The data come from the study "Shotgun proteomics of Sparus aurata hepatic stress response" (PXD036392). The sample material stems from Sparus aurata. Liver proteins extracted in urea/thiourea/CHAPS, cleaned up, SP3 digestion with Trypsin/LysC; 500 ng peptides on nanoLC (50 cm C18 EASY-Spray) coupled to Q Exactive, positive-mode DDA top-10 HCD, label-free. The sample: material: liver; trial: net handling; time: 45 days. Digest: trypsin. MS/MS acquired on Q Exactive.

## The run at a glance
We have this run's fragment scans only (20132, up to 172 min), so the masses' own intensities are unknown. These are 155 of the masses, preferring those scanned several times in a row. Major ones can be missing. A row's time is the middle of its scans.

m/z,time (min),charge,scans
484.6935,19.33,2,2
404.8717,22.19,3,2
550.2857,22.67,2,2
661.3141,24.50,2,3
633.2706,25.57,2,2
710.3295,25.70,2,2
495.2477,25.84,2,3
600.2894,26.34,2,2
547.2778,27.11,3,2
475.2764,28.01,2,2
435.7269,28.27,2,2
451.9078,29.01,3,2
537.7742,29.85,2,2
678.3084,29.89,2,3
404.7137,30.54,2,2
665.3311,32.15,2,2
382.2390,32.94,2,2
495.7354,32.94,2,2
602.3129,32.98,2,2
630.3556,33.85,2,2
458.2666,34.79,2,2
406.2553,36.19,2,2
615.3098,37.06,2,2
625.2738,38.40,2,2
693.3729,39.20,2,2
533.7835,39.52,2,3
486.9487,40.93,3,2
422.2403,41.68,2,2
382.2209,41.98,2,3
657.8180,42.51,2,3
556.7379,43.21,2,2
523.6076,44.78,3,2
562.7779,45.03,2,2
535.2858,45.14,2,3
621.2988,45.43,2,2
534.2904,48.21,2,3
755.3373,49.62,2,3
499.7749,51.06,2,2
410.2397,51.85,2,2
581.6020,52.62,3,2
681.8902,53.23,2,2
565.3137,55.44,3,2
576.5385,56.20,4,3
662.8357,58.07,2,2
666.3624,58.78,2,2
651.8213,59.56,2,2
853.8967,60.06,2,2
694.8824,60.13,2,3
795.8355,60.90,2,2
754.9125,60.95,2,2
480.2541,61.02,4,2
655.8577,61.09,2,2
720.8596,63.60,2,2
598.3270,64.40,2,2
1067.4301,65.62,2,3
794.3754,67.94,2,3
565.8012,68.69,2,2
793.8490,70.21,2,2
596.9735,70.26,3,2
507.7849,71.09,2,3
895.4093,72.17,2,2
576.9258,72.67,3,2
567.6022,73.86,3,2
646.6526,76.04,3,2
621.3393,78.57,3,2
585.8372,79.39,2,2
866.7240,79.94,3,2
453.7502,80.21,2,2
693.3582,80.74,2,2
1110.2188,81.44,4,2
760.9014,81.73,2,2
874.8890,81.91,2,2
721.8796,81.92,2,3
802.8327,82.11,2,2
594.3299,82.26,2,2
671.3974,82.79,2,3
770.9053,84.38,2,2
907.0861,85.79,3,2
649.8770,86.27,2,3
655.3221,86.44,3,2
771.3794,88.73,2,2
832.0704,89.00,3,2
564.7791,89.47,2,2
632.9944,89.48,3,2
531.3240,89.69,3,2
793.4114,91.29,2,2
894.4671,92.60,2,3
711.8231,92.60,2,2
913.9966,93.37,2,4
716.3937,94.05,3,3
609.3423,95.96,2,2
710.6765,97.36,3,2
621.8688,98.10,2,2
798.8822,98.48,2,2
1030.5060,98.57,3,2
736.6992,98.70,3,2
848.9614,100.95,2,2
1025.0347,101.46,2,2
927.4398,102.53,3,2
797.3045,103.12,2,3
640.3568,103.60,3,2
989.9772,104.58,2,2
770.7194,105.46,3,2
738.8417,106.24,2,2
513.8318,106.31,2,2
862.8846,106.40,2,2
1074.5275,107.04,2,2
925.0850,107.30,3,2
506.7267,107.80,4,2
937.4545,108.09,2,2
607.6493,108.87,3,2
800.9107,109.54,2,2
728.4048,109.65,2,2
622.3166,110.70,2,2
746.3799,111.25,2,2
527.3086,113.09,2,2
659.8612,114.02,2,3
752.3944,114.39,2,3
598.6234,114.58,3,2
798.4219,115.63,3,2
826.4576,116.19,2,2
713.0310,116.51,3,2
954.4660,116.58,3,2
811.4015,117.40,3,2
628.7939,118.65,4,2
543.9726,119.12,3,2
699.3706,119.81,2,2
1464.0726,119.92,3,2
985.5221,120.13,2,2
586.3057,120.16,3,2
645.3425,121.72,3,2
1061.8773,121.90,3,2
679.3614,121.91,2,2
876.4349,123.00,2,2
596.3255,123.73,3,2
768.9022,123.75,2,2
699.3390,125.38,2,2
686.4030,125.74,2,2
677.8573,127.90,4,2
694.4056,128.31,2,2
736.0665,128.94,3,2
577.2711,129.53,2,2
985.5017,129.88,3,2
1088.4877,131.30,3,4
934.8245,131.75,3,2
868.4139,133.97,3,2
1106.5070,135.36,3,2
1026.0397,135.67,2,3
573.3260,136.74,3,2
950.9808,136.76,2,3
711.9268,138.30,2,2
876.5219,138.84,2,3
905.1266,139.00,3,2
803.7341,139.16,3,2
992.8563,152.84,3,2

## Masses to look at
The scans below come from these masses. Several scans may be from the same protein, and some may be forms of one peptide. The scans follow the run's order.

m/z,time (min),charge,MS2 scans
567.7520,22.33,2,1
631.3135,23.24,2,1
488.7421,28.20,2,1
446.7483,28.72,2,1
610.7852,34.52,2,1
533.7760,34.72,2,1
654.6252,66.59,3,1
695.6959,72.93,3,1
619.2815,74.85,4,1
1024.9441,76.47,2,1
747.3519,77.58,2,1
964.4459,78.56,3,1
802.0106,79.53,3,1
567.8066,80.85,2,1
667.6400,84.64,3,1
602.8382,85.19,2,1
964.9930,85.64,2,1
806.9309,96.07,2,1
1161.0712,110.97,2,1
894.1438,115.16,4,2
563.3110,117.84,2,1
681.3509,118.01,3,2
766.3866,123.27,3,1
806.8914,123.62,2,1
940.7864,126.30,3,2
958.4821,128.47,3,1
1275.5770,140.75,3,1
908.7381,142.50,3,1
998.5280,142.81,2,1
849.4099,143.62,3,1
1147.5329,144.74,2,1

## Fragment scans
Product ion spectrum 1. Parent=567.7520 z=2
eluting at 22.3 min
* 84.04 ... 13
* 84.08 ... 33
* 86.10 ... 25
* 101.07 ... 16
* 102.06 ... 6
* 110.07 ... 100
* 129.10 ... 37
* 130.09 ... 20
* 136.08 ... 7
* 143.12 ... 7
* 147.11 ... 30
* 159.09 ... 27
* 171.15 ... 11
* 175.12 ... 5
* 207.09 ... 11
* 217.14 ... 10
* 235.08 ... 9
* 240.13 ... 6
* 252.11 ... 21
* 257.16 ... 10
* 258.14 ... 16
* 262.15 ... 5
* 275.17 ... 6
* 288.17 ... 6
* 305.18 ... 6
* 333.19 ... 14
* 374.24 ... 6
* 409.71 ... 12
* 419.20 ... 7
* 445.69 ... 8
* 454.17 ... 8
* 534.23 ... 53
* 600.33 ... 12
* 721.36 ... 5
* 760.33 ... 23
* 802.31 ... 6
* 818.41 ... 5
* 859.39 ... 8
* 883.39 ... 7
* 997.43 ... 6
Best match: HNSDYGQWK
Certainty: 99%
Fragment matches:
imm. Q-NH3: 84.04
imm. K-NH3: 84.08
imm. Q: 101.07
imm. H: 110.07
y1-H2O: 129.10
y1-NH3: 130.09
imm. Y: 136.08
y1: 147.11
imm. W: 159.09
b2-NH3: 235.08
b2: 252.11
y2: 333.19
b4: 454.17
b7: 802.31
y7: 883.39
y8: 997.43

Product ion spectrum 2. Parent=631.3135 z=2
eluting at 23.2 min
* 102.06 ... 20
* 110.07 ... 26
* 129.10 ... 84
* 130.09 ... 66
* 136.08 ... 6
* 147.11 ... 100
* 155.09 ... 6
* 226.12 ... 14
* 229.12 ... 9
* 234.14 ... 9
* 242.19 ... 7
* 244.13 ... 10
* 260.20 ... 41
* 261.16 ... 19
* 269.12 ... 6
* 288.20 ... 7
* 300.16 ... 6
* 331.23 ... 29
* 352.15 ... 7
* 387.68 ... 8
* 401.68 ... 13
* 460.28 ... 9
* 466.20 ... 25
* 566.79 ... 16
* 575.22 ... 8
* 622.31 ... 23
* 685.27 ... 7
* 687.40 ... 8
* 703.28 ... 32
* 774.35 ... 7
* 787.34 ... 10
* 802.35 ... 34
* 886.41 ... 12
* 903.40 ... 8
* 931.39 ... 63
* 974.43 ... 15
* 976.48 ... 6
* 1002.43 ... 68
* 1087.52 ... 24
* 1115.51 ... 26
Best match: ERC[+57.0215]EGAVEALK
Certainty: 99%
Fragment matches:
a1: 102.06
y1-H2O: 129.10
y1-NH3: 130.09
y1: 147.11
internal-VE: 229.12
y2-H2O: 242.19
y2: 260.20
b2-NH3: 269.12
internal-AVE: 300.16
y3: 331.23
b6++: 352.15
b7++: 401.68
y4: 460.28
b8++: 466.20
y10++: 566.79
b4: 575.22
precursor-H2O++: 622.31
b6-H2O: 685.27
y7: 687.40
b6: 703.28
a7: 774.35
b7: 802.35
a8: 903.40
b8: 931.39
a9: 974.43
y9: 976.48
b9: 1002.43
a10: 1087.52
b10: 1115.51

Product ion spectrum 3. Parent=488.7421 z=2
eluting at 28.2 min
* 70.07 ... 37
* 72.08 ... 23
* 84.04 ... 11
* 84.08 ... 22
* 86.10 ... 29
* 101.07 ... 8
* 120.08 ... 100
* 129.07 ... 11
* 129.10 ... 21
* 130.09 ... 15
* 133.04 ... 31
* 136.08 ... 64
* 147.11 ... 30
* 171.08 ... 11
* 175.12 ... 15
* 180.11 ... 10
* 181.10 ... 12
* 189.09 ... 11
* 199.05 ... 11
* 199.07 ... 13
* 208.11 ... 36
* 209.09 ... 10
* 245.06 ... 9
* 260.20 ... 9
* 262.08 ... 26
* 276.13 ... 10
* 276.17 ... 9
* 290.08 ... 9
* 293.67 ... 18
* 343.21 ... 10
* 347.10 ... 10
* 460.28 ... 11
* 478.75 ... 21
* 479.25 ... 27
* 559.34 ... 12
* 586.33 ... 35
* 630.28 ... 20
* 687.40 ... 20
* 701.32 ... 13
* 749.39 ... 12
Relative to scan 2, the neutral mass is about 285.14 Da lighter. Recurring here: scan 2's y1, y2, y4 and y7. Shifted by that mass: that scan's b4 to 290.08 (b2 here).
Best match: C[+57.0215]EGAVEALK
Certainty: 99%
Fragment matches:
imm. V: 72.08
imm. E-H2O: 84.04
imm. K-NH3: 84.08
imm. L/I: 86.10
y1-H2O: 129.10
y1-NH3: 130.09
a1: 133.04
y1: 147.11
y2: 260.20
a2: 262.08
b2: 290.08
b3: 347.10
y4: 460.28
y5: 559.34
y7: 687.40

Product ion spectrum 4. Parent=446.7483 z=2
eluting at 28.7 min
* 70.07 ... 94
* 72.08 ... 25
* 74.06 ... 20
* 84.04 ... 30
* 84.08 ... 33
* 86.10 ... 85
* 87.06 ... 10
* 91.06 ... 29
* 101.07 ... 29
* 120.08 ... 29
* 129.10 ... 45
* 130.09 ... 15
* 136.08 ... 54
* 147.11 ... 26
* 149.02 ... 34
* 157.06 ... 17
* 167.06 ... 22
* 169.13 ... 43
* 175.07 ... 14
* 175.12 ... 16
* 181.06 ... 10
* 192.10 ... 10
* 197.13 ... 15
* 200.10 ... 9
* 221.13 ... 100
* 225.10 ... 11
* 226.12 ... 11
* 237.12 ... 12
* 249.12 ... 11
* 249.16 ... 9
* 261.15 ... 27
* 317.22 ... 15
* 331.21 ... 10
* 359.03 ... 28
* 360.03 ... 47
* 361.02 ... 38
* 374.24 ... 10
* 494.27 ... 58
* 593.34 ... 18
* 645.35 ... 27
Best match: no peptide assigned

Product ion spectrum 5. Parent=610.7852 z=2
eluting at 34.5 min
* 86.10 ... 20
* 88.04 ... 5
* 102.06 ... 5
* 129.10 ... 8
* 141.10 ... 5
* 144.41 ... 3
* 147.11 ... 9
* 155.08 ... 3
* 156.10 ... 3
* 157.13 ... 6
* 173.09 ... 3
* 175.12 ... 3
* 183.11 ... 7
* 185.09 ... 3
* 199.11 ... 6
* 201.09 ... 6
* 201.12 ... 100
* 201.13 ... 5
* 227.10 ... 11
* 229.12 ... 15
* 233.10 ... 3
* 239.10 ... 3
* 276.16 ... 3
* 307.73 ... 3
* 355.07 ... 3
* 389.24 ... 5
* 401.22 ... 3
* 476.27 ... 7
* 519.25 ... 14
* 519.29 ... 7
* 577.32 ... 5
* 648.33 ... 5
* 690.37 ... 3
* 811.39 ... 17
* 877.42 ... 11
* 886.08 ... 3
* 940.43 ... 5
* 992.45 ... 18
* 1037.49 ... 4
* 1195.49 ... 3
Best match: DIDGNETSLEK
Certainty: 99%
Fragment matches:
imm. L/I: 86.10
a1: 88.04
imm. E: 102.06
y1-H2O: 129.10
y1: 147.11
a2: 201.12
b2: 229.12
y2: 276.16
y3: 389.24
y4: 476.27
y5: 577.32
y8: 877.42
y9: 992.45

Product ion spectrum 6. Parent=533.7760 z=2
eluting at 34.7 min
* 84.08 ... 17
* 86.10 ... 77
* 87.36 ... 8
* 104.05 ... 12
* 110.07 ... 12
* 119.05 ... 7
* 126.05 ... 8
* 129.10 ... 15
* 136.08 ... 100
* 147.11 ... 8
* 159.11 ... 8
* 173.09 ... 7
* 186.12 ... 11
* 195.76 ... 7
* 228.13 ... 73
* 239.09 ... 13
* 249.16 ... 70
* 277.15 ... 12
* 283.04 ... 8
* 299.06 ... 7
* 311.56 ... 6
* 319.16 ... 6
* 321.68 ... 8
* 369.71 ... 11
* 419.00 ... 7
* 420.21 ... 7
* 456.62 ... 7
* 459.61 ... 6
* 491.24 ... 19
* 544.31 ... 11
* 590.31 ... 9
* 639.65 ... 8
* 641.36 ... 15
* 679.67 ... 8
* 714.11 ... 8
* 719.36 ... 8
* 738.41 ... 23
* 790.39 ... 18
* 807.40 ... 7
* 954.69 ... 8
Best match: YLAEVATGDK
Certainty: 99%
Fragment matches:
imm. K-NH3: 84.08
imm. L/I: 86.10
y1-H2O: 129.10
imm. Y: 136.08
y1: 147.11
internal-AT: 173.09
a2: 249.16
b2: 277.15
y3: 319.16
y4: 420.21
y5: 491.24
y6: 590.31
y7: 719.36
y8: 790.39

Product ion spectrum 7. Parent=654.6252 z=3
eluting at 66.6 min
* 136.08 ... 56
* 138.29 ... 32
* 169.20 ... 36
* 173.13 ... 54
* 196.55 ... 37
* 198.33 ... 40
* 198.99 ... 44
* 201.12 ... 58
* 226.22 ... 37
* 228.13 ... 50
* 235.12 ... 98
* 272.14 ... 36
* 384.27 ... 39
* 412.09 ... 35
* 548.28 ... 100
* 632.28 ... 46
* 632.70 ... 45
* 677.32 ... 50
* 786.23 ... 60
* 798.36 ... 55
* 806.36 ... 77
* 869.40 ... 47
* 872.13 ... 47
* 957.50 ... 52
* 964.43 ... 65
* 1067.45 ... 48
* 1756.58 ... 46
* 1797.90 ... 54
Best match: HPWTEFAESAEEGNTTR
Certainty: 90%
Fragment matches:
b2: 235.12
y5: 548.28
y6: 677.32
b6: 798.36
y7: 806.36
b7: 869.40
y9: 964.43
b9-H2O: 1067.45

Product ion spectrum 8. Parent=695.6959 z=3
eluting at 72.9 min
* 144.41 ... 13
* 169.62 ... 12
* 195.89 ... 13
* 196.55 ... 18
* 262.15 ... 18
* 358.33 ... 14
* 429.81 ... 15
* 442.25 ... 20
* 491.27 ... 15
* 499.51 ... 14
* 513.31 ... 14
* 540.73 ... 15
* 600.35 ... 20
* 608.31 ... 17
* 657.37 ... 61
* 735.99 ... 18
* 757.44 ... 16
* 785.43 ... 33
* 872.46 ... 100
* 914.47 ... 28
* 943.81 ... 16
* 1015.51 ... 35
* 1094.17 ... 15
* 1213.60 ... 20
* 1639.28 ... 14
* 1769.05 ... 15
Best match: RIVGSPFDPTTEQGPQISR
Certainty: 99%
Fragment matches:
y2: 262.15
b5: 513.31
y5: 600.35
y6: 657.37
b7: 757.44
y7: 785.43
b8: 872.46
y8: 914.47
y9: 1015.51
y11: 1213.60

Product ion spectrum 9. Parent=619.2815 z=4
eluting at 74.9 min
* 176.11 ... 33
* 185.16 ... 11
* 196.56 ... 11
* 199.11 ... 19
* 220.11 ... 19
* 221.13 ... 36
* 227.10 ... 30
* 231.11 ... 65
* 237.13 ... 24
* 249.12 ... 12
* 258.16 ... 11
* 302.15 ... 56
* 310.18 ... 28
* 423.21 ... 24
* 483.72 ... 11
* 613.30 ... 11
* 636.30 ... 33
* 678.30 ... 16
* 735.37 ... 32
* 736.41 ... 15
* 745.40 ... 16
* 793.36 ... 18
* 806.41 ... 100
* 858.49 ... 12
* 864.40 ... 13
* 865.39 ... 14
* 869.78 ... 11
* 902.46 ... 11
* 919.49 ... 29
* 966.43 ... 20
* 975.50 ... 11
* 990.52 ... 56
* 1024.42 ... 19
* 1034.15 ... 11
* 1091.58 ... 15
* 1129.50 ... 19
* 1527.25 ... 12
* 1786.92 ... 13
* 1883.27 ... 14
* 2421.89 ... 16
Best match: GAWVHPEIDNPEYTHDATMYK
Certainty: 90%
Fragment matches:
y2: 310.18
y8++: 483.72
y5: 613.30
y11++: 678.30
y7: 865.39
y8: 966.43
y9: 1129.50

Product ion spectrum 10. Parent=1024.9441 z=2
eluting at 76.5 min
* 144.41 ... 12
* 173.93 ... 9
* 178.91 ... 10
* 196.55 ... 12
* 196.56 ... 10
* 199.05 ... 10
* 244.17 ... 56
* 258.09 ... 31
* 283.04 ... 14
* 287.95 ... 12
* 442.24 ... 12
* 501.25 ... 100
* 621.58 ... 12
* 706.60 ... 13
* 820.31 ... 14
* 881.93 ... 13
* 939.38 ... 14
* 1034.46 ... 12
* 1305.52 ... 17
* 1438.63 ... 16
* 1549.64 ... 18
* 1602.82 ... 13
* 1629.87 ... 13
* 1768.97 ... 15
Best match: FPHDNPFTYDGAADPC[+57.0215]PK
Certainty: 60%
Fragment matches:
y2: 244.17
internal-PC[+57.0215]: 258.09
y4: 501.25
b8-NH3: 939.38
y13: 1438.63

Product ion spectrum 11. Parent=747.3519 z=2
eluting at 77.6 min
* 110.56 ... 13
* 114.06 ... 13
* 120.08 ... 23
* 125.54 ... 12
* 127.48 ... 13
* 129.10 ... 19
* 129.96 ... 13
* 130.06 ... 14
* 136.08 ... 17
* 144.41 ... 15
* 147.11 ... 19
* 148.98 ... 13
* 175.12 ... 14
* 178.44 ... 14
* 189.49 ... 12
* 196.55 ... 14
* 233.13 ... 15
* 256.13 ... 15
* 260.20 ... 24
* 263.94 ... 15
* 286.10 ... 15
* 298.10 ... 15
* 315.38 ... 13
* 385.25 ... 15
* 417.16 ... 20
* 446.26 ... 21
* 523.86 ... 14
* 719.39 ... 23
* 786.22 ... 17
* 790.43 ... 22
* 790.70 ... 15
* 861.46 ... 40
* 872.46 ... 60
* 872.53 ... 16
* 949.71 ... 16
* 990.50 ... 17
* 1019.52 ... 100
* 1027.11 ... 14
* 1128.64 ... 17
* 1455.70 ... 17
Best match: [+42.0106]-ASDTSEAASSVADLK
Certainty: 99%
Fragment matches:
b1: 114.06
y1-H2O: 129.10
y1: 147.11
y2: 260.20
b3-H2O: 298.10
b4: 417.16
y4: 446.26
y7: 719.39
y8: 790.43
y9: 861.46
y10: 990.50

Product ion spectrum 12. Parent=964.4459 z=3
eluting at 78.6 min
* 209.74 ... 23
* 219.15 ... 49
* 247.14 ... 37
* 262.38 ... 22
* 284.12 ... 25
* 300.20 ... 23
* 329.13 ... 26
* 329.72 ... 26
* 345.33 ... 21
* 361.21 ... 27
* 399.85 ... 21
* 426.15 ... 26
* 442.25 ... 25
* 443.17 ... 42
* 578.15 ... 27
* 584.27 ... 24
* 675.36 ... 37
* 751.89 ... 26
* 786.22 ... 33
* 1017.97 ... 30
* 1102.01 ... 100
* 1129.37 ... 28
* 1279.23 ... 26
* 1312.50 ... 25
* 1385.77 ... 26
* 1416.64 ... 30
Best match: VFPAC[+57.0215]NPATGEQIC[+57.0215]EVQEADKADVDK
Certainty: 60%
Fragment matches:
a2: 219.15
b2: 247.14
internal-PAC[+57.0215]: 329.13
y3: 361.21
internal-PAC[+57.0215]N: 443.17
internal-PATGEQ: 584.27
y6: 675.36
y18++: 1017.97
y20++: 1102.01

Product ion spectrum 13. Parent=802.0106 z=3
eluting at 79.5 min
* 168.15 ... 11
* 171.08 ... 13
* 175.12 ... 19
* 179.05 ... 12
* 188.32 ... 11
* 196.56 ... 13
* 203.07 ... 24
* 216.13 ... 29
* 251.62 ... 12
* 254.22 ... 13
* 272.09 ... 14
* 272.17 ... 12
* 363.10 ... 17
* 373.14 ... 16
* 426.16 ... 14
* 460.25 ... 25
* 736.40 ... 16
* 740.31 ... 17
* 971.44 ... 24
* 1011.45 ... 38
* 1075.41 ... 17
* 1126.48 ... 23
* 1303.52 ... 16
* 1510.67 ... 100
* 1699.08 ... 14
Best match: SDC[+57.0215]TAGSSKPWTDC[+57.0215]DYLAVDR
Certainty: 90%
Fragment matches:
y1: 175.12
b2: 203.07
internal-SK: 216.13
b3: 363.10
y4: 460.25
y6: 736.40
y8: 1011.45
y9: 1126.48
y12: 1510.67

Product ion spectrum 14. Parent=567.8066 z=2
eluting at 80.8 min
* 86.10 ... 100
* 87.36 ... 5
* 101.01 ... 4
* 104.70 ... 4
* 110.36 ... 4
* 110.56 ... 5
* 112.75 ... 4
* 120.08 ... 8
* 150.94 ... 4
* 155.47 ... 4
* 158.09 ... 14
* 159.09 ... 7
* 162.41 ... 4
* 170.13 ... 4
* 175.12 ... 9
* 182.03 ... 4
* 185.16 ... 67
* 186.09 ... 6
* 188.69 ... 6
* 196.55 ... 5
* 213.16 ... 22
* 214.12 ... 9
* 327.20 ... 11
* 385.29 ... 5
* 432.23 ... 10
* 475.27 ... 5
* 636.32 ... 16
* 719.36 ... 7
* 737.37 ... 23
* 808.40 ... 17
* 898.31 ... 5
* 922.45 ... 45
Best match: IVNATGFWAR
Certainty: 99%
Fragment matches:
imm. L/I: 86.10
imm. F: 120.08
y1-NH3: 158.09
imm. W: 159.09
y1: 175.12
a2: 185.16
internal-NA: 186.09
b2: 213.16
internal-VN: 214.12
b3: 327.20
y3: 432.23
y5: 636.32
y6-H2O: 719.36
y6: 737.37
y7: 808.40
y8: 922.45

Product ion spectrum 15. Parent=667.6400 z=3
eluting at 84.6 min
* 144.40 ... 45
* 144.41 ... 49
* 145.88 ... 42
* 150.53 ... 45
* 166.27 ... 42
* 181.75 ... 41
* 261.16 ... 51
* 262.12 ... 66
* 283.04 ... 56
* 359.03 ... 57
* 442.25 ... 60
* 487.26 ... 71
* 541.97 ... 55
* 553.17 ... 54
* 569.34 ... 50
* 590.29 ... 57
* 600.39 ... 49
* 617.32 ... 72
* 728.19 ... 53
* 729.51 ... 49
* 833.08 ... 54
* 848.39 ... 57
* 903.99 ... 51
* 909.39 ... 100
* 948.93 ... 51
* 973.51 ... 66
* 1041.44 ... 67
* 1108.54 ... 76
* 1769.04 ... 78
Best match: THPELTDDMLC[+57.0215]AGDLAGGK
Certainty: 60%
Fragment matches:
y3: 261.16
y7: 617.32
y9: 848.39
b8: 909.39

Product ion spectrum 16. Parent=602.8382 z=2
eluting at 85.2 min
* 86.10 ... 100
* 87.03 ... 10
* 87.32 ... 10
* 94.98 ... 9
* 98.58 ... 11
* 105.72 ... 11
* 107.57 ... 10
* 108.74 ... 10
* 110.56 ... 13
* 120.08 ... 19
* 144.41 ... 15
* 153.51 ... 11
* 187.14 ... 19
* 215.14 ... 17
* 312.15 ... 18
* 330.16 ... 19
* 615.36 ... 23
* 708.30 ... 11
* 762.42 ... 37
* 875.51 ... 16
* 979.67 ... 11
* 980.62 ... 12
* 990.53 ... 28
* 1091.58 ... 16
Best match: ITDLFVNVQR
Certainty: 99%
Fragment matches:
imm. L/I: 86.10
imm. F: 120.08
a2: 187.14
b2: 215.14
b3-H2O: 312.15
b3: 330.16
y5: 615.36
y6: 762.42
y7: 875.51
y8: 990.53
y9: 1091.58

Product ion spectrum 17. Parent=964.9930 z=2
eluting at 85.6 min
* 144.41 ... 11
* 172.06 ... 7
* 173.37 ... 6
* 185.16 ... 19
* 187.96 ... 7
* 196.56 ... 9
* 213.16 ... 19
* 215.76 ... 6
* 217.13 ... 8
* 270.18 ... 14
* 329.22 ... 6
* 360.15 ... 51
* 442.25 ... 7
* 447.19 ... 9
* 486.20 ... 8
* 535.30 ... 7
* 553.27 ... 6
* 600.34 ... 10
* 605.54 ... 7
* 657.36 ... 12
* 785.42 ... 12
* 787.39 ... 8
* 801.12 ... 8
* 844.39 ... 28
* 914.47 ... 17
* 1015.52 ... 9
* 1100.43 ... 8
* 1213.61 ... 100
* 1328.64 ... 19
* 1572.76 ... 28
Against scan 8, the neutral mass is about 156.09 Da lighter. The peaks in common include that scan's y5, y6, y7 and y11.
Best match: IVGSPFDPTTEQGPQISR
Certainty: 99%
Fragment matches:
a2: 185.16
b2: 213.16
b3: 270.18
internal-PFD: 360.15
internal-SPFD: 447.19
y5: 600.34
y6: 657.36
y7: 785.42
b9: 914.47
b10: 1015.52
y11: 1213.61
y12: 1328.64
y14: 1572.76

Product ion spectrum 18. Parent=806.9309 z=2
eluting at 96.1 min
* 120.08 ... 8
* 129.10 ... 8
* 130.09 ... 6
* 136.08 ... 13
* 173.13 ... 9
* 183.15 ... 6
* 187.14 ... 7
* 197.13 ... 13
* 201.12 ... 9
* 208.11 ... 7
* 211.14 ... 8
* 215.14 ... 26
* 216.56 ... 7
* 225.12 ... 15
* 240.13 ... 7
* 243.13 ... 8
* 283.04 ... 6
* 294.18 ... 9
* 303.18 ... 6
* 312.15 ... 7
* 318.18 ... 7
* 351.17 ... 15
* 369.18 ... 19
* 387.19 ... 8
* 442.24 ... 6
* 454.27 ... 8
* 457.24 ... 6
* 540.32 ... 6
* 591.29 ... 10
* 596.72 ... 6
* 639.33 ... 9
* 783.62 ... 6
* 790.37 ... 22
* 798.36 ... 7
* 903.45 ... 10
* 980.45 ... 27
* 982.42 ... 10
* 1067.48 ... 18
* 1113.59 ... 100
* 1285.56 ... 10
Best match: ELGSIPLISSPSEQR
Certainty: 90%
Fragment matches:
internal-SI-CO: 173.13
internal-IP-CO: 183.15
internal-SI: 201.12
internal-IP: 211.14
a2: 215.14
b2-H2O: 225.12
b2: 243.13
y2: 303.18
b4-H2O: 369.18
b4: 387.19
y7: 790.37
y8: 903.45
y10: 1113.59
Apparently also in the isolation window: LTLSMSPDESYLEK, charge 2, m/z 806.89; its peaks: y5 639.33, y8 980.45, y9 1067.48, y11 1285.56

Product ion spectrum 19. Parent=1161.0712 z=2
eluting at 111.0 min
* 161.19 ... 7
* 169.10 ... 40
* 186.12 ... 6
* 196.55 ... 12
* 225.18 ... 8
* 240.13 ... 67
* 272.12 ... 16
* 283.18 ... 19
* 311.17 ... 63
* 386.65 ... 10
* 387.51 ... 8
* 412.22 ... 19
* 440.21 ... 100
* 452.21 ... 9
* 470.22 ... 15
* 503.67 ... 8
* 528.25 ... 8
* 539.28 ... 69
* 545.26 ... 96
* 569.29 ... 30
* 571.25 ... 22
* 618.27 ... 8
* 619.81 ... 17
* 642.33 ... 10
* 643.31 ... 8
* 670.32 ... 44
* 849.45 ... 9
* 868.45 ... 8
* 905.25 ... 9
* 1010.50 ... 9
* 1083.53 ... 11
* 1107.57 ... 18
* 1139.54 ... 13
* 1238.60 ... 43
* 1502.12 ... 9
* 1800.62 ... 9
Best match: MPAAAEVPATAEVPAAAEVPAAAES
Certainty: 90%
Fragment matches:
internal-PAA: 240.13
internal-AAE: 272.12
internal-PAAA: 311.17
internal-PAAAE: 440.21
internal-PATAE: 470.22
internal-PAAAEV: 539.28
y6: 545.26
internal-PATAEV: 569.29
b6: 571.25
a7: 642.33
b7: 670.32
b11: 1010.50
y12: 1083.53
b12: 1139.54
b13: 1238.60

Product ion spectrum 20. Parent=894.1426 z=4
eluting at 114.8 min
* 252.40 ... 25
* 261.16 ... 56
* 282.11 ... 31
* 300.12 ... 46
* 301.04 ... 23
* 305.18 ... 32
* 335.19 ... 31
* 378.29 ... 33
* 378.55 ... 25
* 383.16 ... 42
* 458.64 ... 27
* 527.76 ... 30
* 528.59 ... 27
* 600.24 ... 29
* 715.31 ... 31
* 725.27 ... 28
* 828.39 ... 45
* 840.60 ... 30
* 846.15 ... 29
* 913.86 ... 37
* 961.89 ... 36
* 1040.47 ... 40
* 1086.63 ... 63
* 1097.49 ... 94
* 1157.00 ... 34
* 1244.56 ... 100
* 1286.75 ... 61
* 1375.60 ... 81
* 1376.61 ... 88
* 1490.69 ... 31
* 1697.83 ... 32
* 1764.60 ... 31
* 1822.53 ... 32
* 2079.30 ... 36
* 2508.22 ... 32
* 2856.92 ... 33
Best match: IFPSDVDQNNMHGDSQYHIMFGPDIC[+57.0215]GYSTK
Certainty: 90%
Fragment matches:
b2: 261.16
internal-PSD-H2O: 282.11
internal-PSD: 300.12
y3: 335.19
y6: 715.31
y7: 828.39
y9: 1040.47
y10: 1097.49
y20++: 1157.00
y11: 1244.56
y12: 1375.60
y12 isotope: 1376.61

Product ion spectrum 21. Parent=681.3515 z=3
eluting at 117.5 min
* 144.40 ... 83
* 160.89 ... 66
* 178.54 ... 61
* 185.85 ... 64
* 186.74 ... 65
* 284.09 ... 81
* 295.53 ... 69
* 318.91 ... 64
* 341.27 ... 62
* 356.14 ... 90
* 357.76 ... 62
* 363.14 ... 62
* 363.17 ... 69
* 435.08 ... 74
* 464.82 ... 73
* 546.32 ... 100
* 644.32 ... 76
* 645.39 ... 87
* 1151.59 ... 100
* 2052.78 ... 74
Best match: VDENPLSEQSVAQVLQSAK
Certainty: 60%
Fragment matches:
y5: 546.32
y6: 645.39

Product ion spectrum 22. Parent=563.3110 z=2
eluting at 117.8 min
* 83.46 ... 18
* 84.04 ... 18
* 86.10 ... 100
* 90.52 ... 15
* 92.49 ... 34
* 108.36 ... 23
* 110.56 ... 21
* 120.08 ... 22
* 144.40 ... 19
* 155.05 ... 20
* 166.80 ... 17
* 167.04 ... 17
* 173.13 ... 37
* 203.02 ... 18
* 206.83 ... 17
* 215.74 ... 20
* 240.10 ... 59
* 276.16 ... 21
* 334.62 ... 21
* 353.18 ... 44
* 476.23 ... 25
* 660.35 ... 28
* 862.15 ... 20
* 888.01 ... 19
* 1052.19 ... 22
Best match: [-17.0265]-QQLLALAEEK
Certainty: 99%
Fragment matches:
a1: 84.04
imm. L/I: 86.10
b2: 240.10
y2: 276.16
b3: 353.18
y4: 476.23
y6: 660.35

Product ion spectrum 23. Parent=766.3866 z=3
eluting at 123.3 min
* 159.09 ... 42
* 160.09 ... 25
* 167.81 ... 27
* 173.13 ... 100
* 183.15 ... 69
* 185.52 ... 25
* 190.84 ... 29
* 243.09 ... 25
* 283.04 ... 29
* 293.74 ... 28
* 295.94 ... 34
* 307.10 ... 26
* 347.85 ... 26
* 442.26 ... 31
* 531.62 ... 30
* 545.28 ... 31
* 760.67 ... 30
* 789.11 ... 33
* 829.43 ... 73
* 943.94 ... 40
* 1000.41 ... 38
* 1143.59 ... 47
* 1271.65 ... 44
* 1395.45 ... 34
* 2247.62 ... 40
Best match: SIPLGEGWWGAGEKPLLEDDK
Certainty: 60%
Fragment matches:
imm. W: 159.09
a2: 173.13
y7: 829.43
y17++: 943.94
y10: 1143.59
y12: 1271.65

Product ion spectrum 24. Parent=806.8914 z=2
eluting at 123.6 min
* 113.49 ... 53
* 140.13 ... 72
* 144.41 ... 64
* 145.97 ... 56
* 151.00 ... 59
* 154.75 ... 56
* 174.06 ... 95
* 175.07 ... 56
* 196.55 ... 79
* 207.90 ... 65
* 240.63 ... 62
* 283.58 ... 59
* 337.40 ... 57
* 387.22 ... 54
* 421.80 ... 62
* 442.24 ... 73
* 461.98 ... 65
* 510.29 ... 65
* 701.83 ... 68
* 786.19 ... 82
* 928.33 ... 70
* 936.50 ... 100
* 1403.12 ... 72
Best match: [+42.0106]-MDSTSLEPSLYTVK
Certainty: 60%
Fragment matches:
b1: 174.06
y4: 510.29
y8: 936.50

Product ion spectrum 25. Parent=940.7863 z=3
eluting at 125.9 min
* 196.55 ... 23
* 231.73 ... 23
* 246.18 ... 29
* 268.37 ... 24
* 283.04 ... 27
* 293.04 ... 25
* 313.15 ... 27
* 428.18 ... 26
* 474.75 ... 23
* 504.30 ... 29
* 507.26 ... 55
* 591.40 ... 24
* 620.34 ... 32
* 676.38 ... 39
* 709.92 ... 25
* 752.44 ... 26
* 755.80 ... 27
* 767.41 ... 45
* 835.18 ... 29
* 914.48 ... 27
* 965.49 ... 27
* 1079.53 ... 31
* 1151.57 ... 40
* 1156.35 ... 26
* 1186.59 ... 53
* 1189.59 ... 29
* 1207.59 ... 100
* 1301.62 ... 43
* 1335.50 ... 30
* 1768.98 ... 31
Best match: not identified

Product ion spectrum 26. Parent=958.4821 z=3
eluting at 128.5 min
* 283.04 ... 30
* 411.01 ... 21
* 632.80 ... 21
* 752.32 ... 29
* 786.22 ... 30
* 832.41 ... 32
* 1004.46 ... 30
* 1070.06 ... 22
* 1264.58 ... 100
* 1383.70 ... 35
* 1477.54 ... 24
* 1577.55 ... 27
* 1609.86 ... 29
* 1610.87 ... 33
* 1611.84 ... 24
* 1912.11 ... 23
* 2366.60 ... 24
Best match: VVDVC[+57.0215]SLRPDLEILPYGDQTEIGER
Certainty: 60%
Fragment matches:
y11++: 632.80
y7: 832.41
y9: 1004.46
y11: 1264.58
b12: 1383.70
b14: 1609.86
b14 isotope: 1610.87

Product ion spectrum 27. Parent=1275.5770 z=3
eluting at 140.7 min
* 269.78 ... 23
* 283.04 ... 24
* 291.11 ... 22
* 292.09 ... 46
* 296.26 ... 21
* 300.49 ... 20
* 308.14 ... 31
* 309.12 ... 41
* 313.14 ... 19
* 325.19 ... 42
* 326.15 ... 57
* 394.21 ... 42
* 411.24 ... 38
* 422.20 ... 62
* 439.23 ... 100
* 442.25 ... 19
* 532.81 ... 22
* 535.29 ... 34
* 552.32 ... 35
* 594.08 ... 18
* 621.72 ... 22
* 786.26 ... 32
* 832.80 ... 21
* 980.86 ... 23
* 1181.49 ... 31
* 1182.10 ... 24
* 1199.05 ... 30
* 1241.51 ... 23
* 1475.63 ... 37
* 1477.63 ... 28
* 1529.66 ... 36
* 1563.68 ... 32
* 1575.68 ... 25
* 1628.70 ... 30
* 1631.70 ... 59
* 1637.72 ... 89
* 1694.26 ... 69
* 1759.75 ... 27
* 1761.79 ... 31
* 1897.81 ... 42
Best match: NPNIIFADADMDLAVEQAHQGVFFNAGQC[+57.0215]C[+57.0215]TAGSR
Certainty: 60%
Fragment matches:
b3-H2O: 308.14
b3-NH3: 309.12
internal-PNI: 325.19
b3: 326.15
a4: 411.24
b4-NH3: 422.20
b4: 439.23
b5-NH3: 535.29
b5: 552.32
y11: 1181.49
y13: 1475.63
y29++: 1563.68
y30-NH3++: 1628.70
y15: 1631.70
y16: 1759.75

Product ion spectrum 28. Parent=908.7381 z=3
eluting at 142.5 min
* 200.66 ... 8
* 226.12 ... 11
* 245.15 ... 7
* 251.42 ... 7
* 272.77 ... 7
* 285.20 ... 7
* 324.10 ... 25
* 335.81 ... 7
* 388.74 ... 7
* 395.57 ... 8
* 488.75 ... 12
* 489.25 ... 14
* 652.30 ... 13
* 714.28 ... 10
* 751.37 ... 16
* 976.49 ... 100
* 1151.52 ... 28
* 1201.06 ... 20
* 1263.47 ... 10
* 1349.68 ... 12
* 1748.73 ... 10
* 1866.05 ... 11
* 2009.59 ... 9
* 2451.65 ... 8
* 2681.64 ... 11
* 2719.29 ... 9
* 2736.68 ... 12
Best match: YC[+57.0215]VGDEISMADIC[+57.0215]LVPQVYNAER with a sodium ion in place of a proton (+21.982 Da); the site is not settled
Certainty: 40%
Fragment matches:
internal-PQ: 226.12
b2: 324.10
y8++: 488.75
y4: 489.25
y5: 652.30
y6: 751.37
y8: 976.49
y20++: 1151.52
y21++: 1201.06
b11: 1263.47
b15: 1748.73

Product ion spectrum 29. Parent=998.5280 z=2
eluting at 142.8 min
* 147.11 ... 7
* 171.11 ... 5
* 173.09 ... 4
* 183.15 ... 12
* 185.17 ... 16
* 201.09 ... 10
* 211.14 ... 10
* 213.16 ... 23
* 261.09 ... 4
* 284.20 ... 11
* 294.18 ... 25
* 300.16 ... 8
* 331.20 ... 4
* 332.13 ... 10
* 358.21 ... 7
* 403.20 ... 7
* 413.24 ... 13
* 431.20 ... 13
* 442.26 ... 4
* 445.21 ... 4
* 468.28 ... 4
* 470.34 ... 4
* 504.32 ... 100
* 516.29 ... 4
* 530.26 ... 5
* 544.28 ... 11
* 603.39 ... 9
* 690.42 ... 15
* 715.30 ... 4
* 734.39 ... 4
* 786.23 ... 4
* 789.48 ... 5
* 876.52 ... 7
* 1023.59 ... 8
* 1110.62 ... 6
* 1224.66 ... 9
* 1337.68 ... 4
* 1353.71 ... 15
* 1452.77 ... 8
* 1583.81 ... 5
Best match: IVAEMVENSFSVSVPIFK
Certainty: 99%
Fragment matches:
y1: 147.11
internal-VA: 171.11
internal-AE-CO: 173.09
internal-PI-CO: 183.15
a2: 185.17
internal-AE: 201.09
internal-PI: 211.14
b2: 213.16
internal-EM: 261.09
b3: 284.20
y2: 294.18
internal-VAE: 300.16
internal-AEM: 332.13
internal-PIF: 358.21
b4: 413.24
internal-VAEM: 431.20
y4: 504.32
a5: 516.29
b5: 544.28
y5: 603.39
y6: 690.42
y7: 789.48
y8: 876.52
y9: 1023.59
y10: 1110.62
y11: 1224.66
y12: 1353.71
y13: 1452.77
y14: 1583.81

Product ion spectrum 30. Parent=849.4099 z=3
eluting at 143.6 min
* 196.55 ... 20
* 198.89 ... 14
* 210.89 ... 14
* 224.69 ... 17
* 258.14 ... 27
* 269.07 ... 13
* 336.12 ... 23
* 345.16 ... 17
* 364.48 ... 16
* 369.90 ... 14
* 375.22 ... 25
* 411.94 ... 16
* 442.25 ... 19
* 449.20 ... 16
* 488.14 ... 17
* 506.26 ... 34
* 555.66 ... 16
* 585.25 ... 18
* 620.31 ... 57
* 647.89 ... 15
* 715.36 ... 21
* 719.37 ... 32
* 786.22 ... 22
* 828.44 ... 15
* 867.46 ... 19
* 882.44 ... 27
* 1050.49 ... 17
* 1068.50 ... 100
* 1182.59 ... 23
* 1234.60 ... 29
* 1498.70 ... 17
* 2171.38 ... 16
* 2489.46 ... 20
Best match: ILQGSSELGYDAMLGEYVNMVEK
Certainty: 90%
Fragment matches:
y2-H2O: 258.14
internal-GYD: 336.12
internal-VNM: 345.16
y3: 375.22
internal-LGYD: 449.20
y4: 506.26
y5: 620.31
b7: 715.36
y6: 719.37
b8: 828.44
b9-H2O: 867.46
y7: 882.44
y9-H2O: 1050.49
y9: 1068.50
b12: 1234.60
y13: 1498.70

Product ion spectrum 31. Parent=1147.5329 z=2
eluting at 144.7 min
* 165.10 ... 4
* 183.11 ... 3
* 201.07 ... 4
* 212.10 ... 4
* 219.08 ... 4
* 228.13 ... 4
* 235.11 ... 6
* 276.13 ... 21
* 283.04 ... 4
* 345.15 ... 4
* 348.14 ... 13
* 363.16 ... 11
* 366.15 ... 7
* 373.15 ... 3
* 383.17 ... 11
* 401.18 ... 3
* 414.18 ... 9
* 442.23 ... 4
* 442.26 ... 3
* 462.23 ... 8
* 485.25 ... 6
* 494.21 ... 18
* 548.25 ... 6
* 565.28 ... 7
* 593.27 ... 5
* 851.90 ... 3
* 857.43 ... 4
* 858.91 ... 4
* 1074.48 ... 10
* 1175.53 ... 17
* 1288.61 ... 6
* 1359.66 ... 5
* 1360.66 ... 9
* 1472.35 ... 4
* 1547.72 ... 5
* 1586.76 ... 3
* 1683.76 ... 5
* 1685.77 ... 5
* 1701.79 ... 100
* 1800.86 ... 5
Best match: MSFQVPGGMAITGC[+57.0215]MLQFYR
Certainty: 99%
Fragment matches:
b2-H2O: 201.07
internal-PGG: 212.10
b2: 219.08
internal-QV: 228.13
internal-SF: 235.11
internal-FQ: 276.13
internal-SFQ-H2O: 345.15
b3-H2O: 348.14
internal-SFQ: 363.16
b3: 366.15
internal-PGGMA: 414.18
internal-SFQV: 462.23
y3: 485.25
b4: 494.21
a5: 565.28
b5: 593.27
y6: 857.43
y8: 1074.48
y9: 1175.53
y10: 1288.61
y11: 1359.66
y11 isotope: 1360.66
y13: 1547.72
y15-H2O: 1683.76
y15: 1701.79
y16: 1800.86

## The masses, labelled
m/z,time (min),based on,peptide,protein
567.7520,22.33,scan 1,HNSDYGQWK,Calreticulin (A0A671Y4D4)
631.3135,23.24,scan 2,ERC[+57.0215]EGAVEALK,HDLBP
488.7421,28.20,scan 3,C[+57.0215]EGAVEALK,HDLBP
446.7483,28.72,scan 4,no label,-
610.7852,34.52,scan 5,DIDGNETSLEK,Glutathione peroxidase (K9US36)
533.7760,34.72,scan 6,YLAEVATGDK,"Tyrosine 3-monooxygenase/tryptophan 5-monooxygenase activation protein, beta polypeptide like (A0A671V5M6)"
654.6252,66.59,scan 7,HPWTEFAESAEEGNTTR,UPB1
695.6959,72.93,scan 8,RIVGSPFDPTTEQGPQISR,ALDH1A2
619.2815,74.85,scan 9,GAWVHPEIDNPEYTHDATMYK,Calreticulin (A0A671Y4D4)
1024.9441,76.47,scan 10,FPHDNPFTYDGAADPC[+57.0215]PK (uncertain),"Saxitoxin and tetrodotoxin-binding protein 1-like (A0A671UWA6), if the peptide is right"
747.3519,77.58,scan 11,[+42.0106]-ASDTSEAASSVADLK,ATG7
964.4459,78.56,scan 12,VFPAC[+57.0215]NPATGEQIC[+57.0215]EVQEADKADVDK (uncertain),"ALDH1A2, if the peptide is right"
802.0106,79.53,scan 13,SDC[+57.0215]TAGSSKPWTDC[+57.0215]DYLAVDR,kng1
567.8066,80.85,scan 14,IVNATGFWAR,DMGDH
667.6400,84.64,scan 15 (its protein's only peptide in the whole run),THPELTDDMLC[+57.0215]AGDLAGGK (uncertain),"Tryptase-like (A0A671U7T3), if the peptide is right (rests on one peptide)"
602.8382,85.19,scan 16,ITDLFVNVQR,UGT1A1
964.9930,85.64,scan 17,IVGSPFDPTTEQGPQISR,ALDH1A2
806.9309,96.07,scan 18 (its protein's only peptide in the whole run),ELGSIPLISSPSEQR,STX12 (rests on one peptide)
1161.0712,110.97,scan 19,MPAAAEVPATAEVPAAAEVPAAAES,Saxitoxin and tetrodotoxin-binding protein 1-like (A0A671UWA6)
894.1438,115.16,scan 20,IFPSDVDQNNMHGDSQYHIMFGPDIC[+57.0215]GYSTK,Calreticulin (A0A671Y4D4)
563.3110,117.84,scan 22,[-17.0265]-QQLLALAEEK,HDLBP
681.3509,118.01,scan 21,VDENPLSEQSVAQVLQSAK (uncertain),"COPZ2, if the peptide is right"
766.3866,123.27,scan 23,SIPLGEGWWGAGEKPLLEDDK (uncertain),"Epoxide hydrolase 1 (A0A671YVR0), if the peptide is right"
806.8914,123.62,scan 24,[+42.0106]-MDSTSLEPSLYTVK (uncertain),"COPZ2, if the peptide is right"
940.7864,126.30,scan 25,no label,-
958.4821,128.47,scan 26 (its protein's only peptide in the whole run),VVDVC[+57.0215]SLRPDLEILPYGDQTEIGER (uncertain),"ABCC12, if the peptide is right (rests on one peptide)"
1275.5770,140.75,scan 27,NPNIIFADADMDLAVEQAHQGVFFNAGQC[+57.0215]C[+57.0215]TAGSR (uncertain),"ALDH1A2, if the peptide is right"
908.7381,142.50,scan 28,"YC[+57.0215]VGDEISMADIC[+57.0215]LVPQVYNAER and a sodium ion in place of a proton (+21.982 Da), position not fixed by the fragments (only a guess)","GSTZ1, if the peptide is right"
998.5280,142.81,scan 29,IVAEMVENSFSVSVPIFK,HDLBP
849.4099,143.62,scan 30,ILQGSSELGYDAMLGEYVNMVEK,HSPD1
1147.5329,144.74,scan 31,MSFQVPGGMAITGC[+57.0215]MLQFYR,SFXN2

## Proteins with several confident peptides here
- Scans 1, 9 and 20: 3 peptides of Calreticulin (LOC115592024, A0A671Y4D4). These scans cover residues 43-51, 113-143 and 288-308 of its 421 residues.
- Scans 2, 3, 22 and 29: 4 peptides of Vigilin (HDLBP, A0A671VJ82). These scans cover residues 577-594, 718-727 and 961-971 of its 1274 residues.
- Scans 8 and 17: 2 peptides of Aldehyde dehydrogenase 1 family, member A2 (ALDH1A2, A0A671YRC6). These scans cover residues 347-365 of its 534 residues. Scans 12 and 27 may belong here too.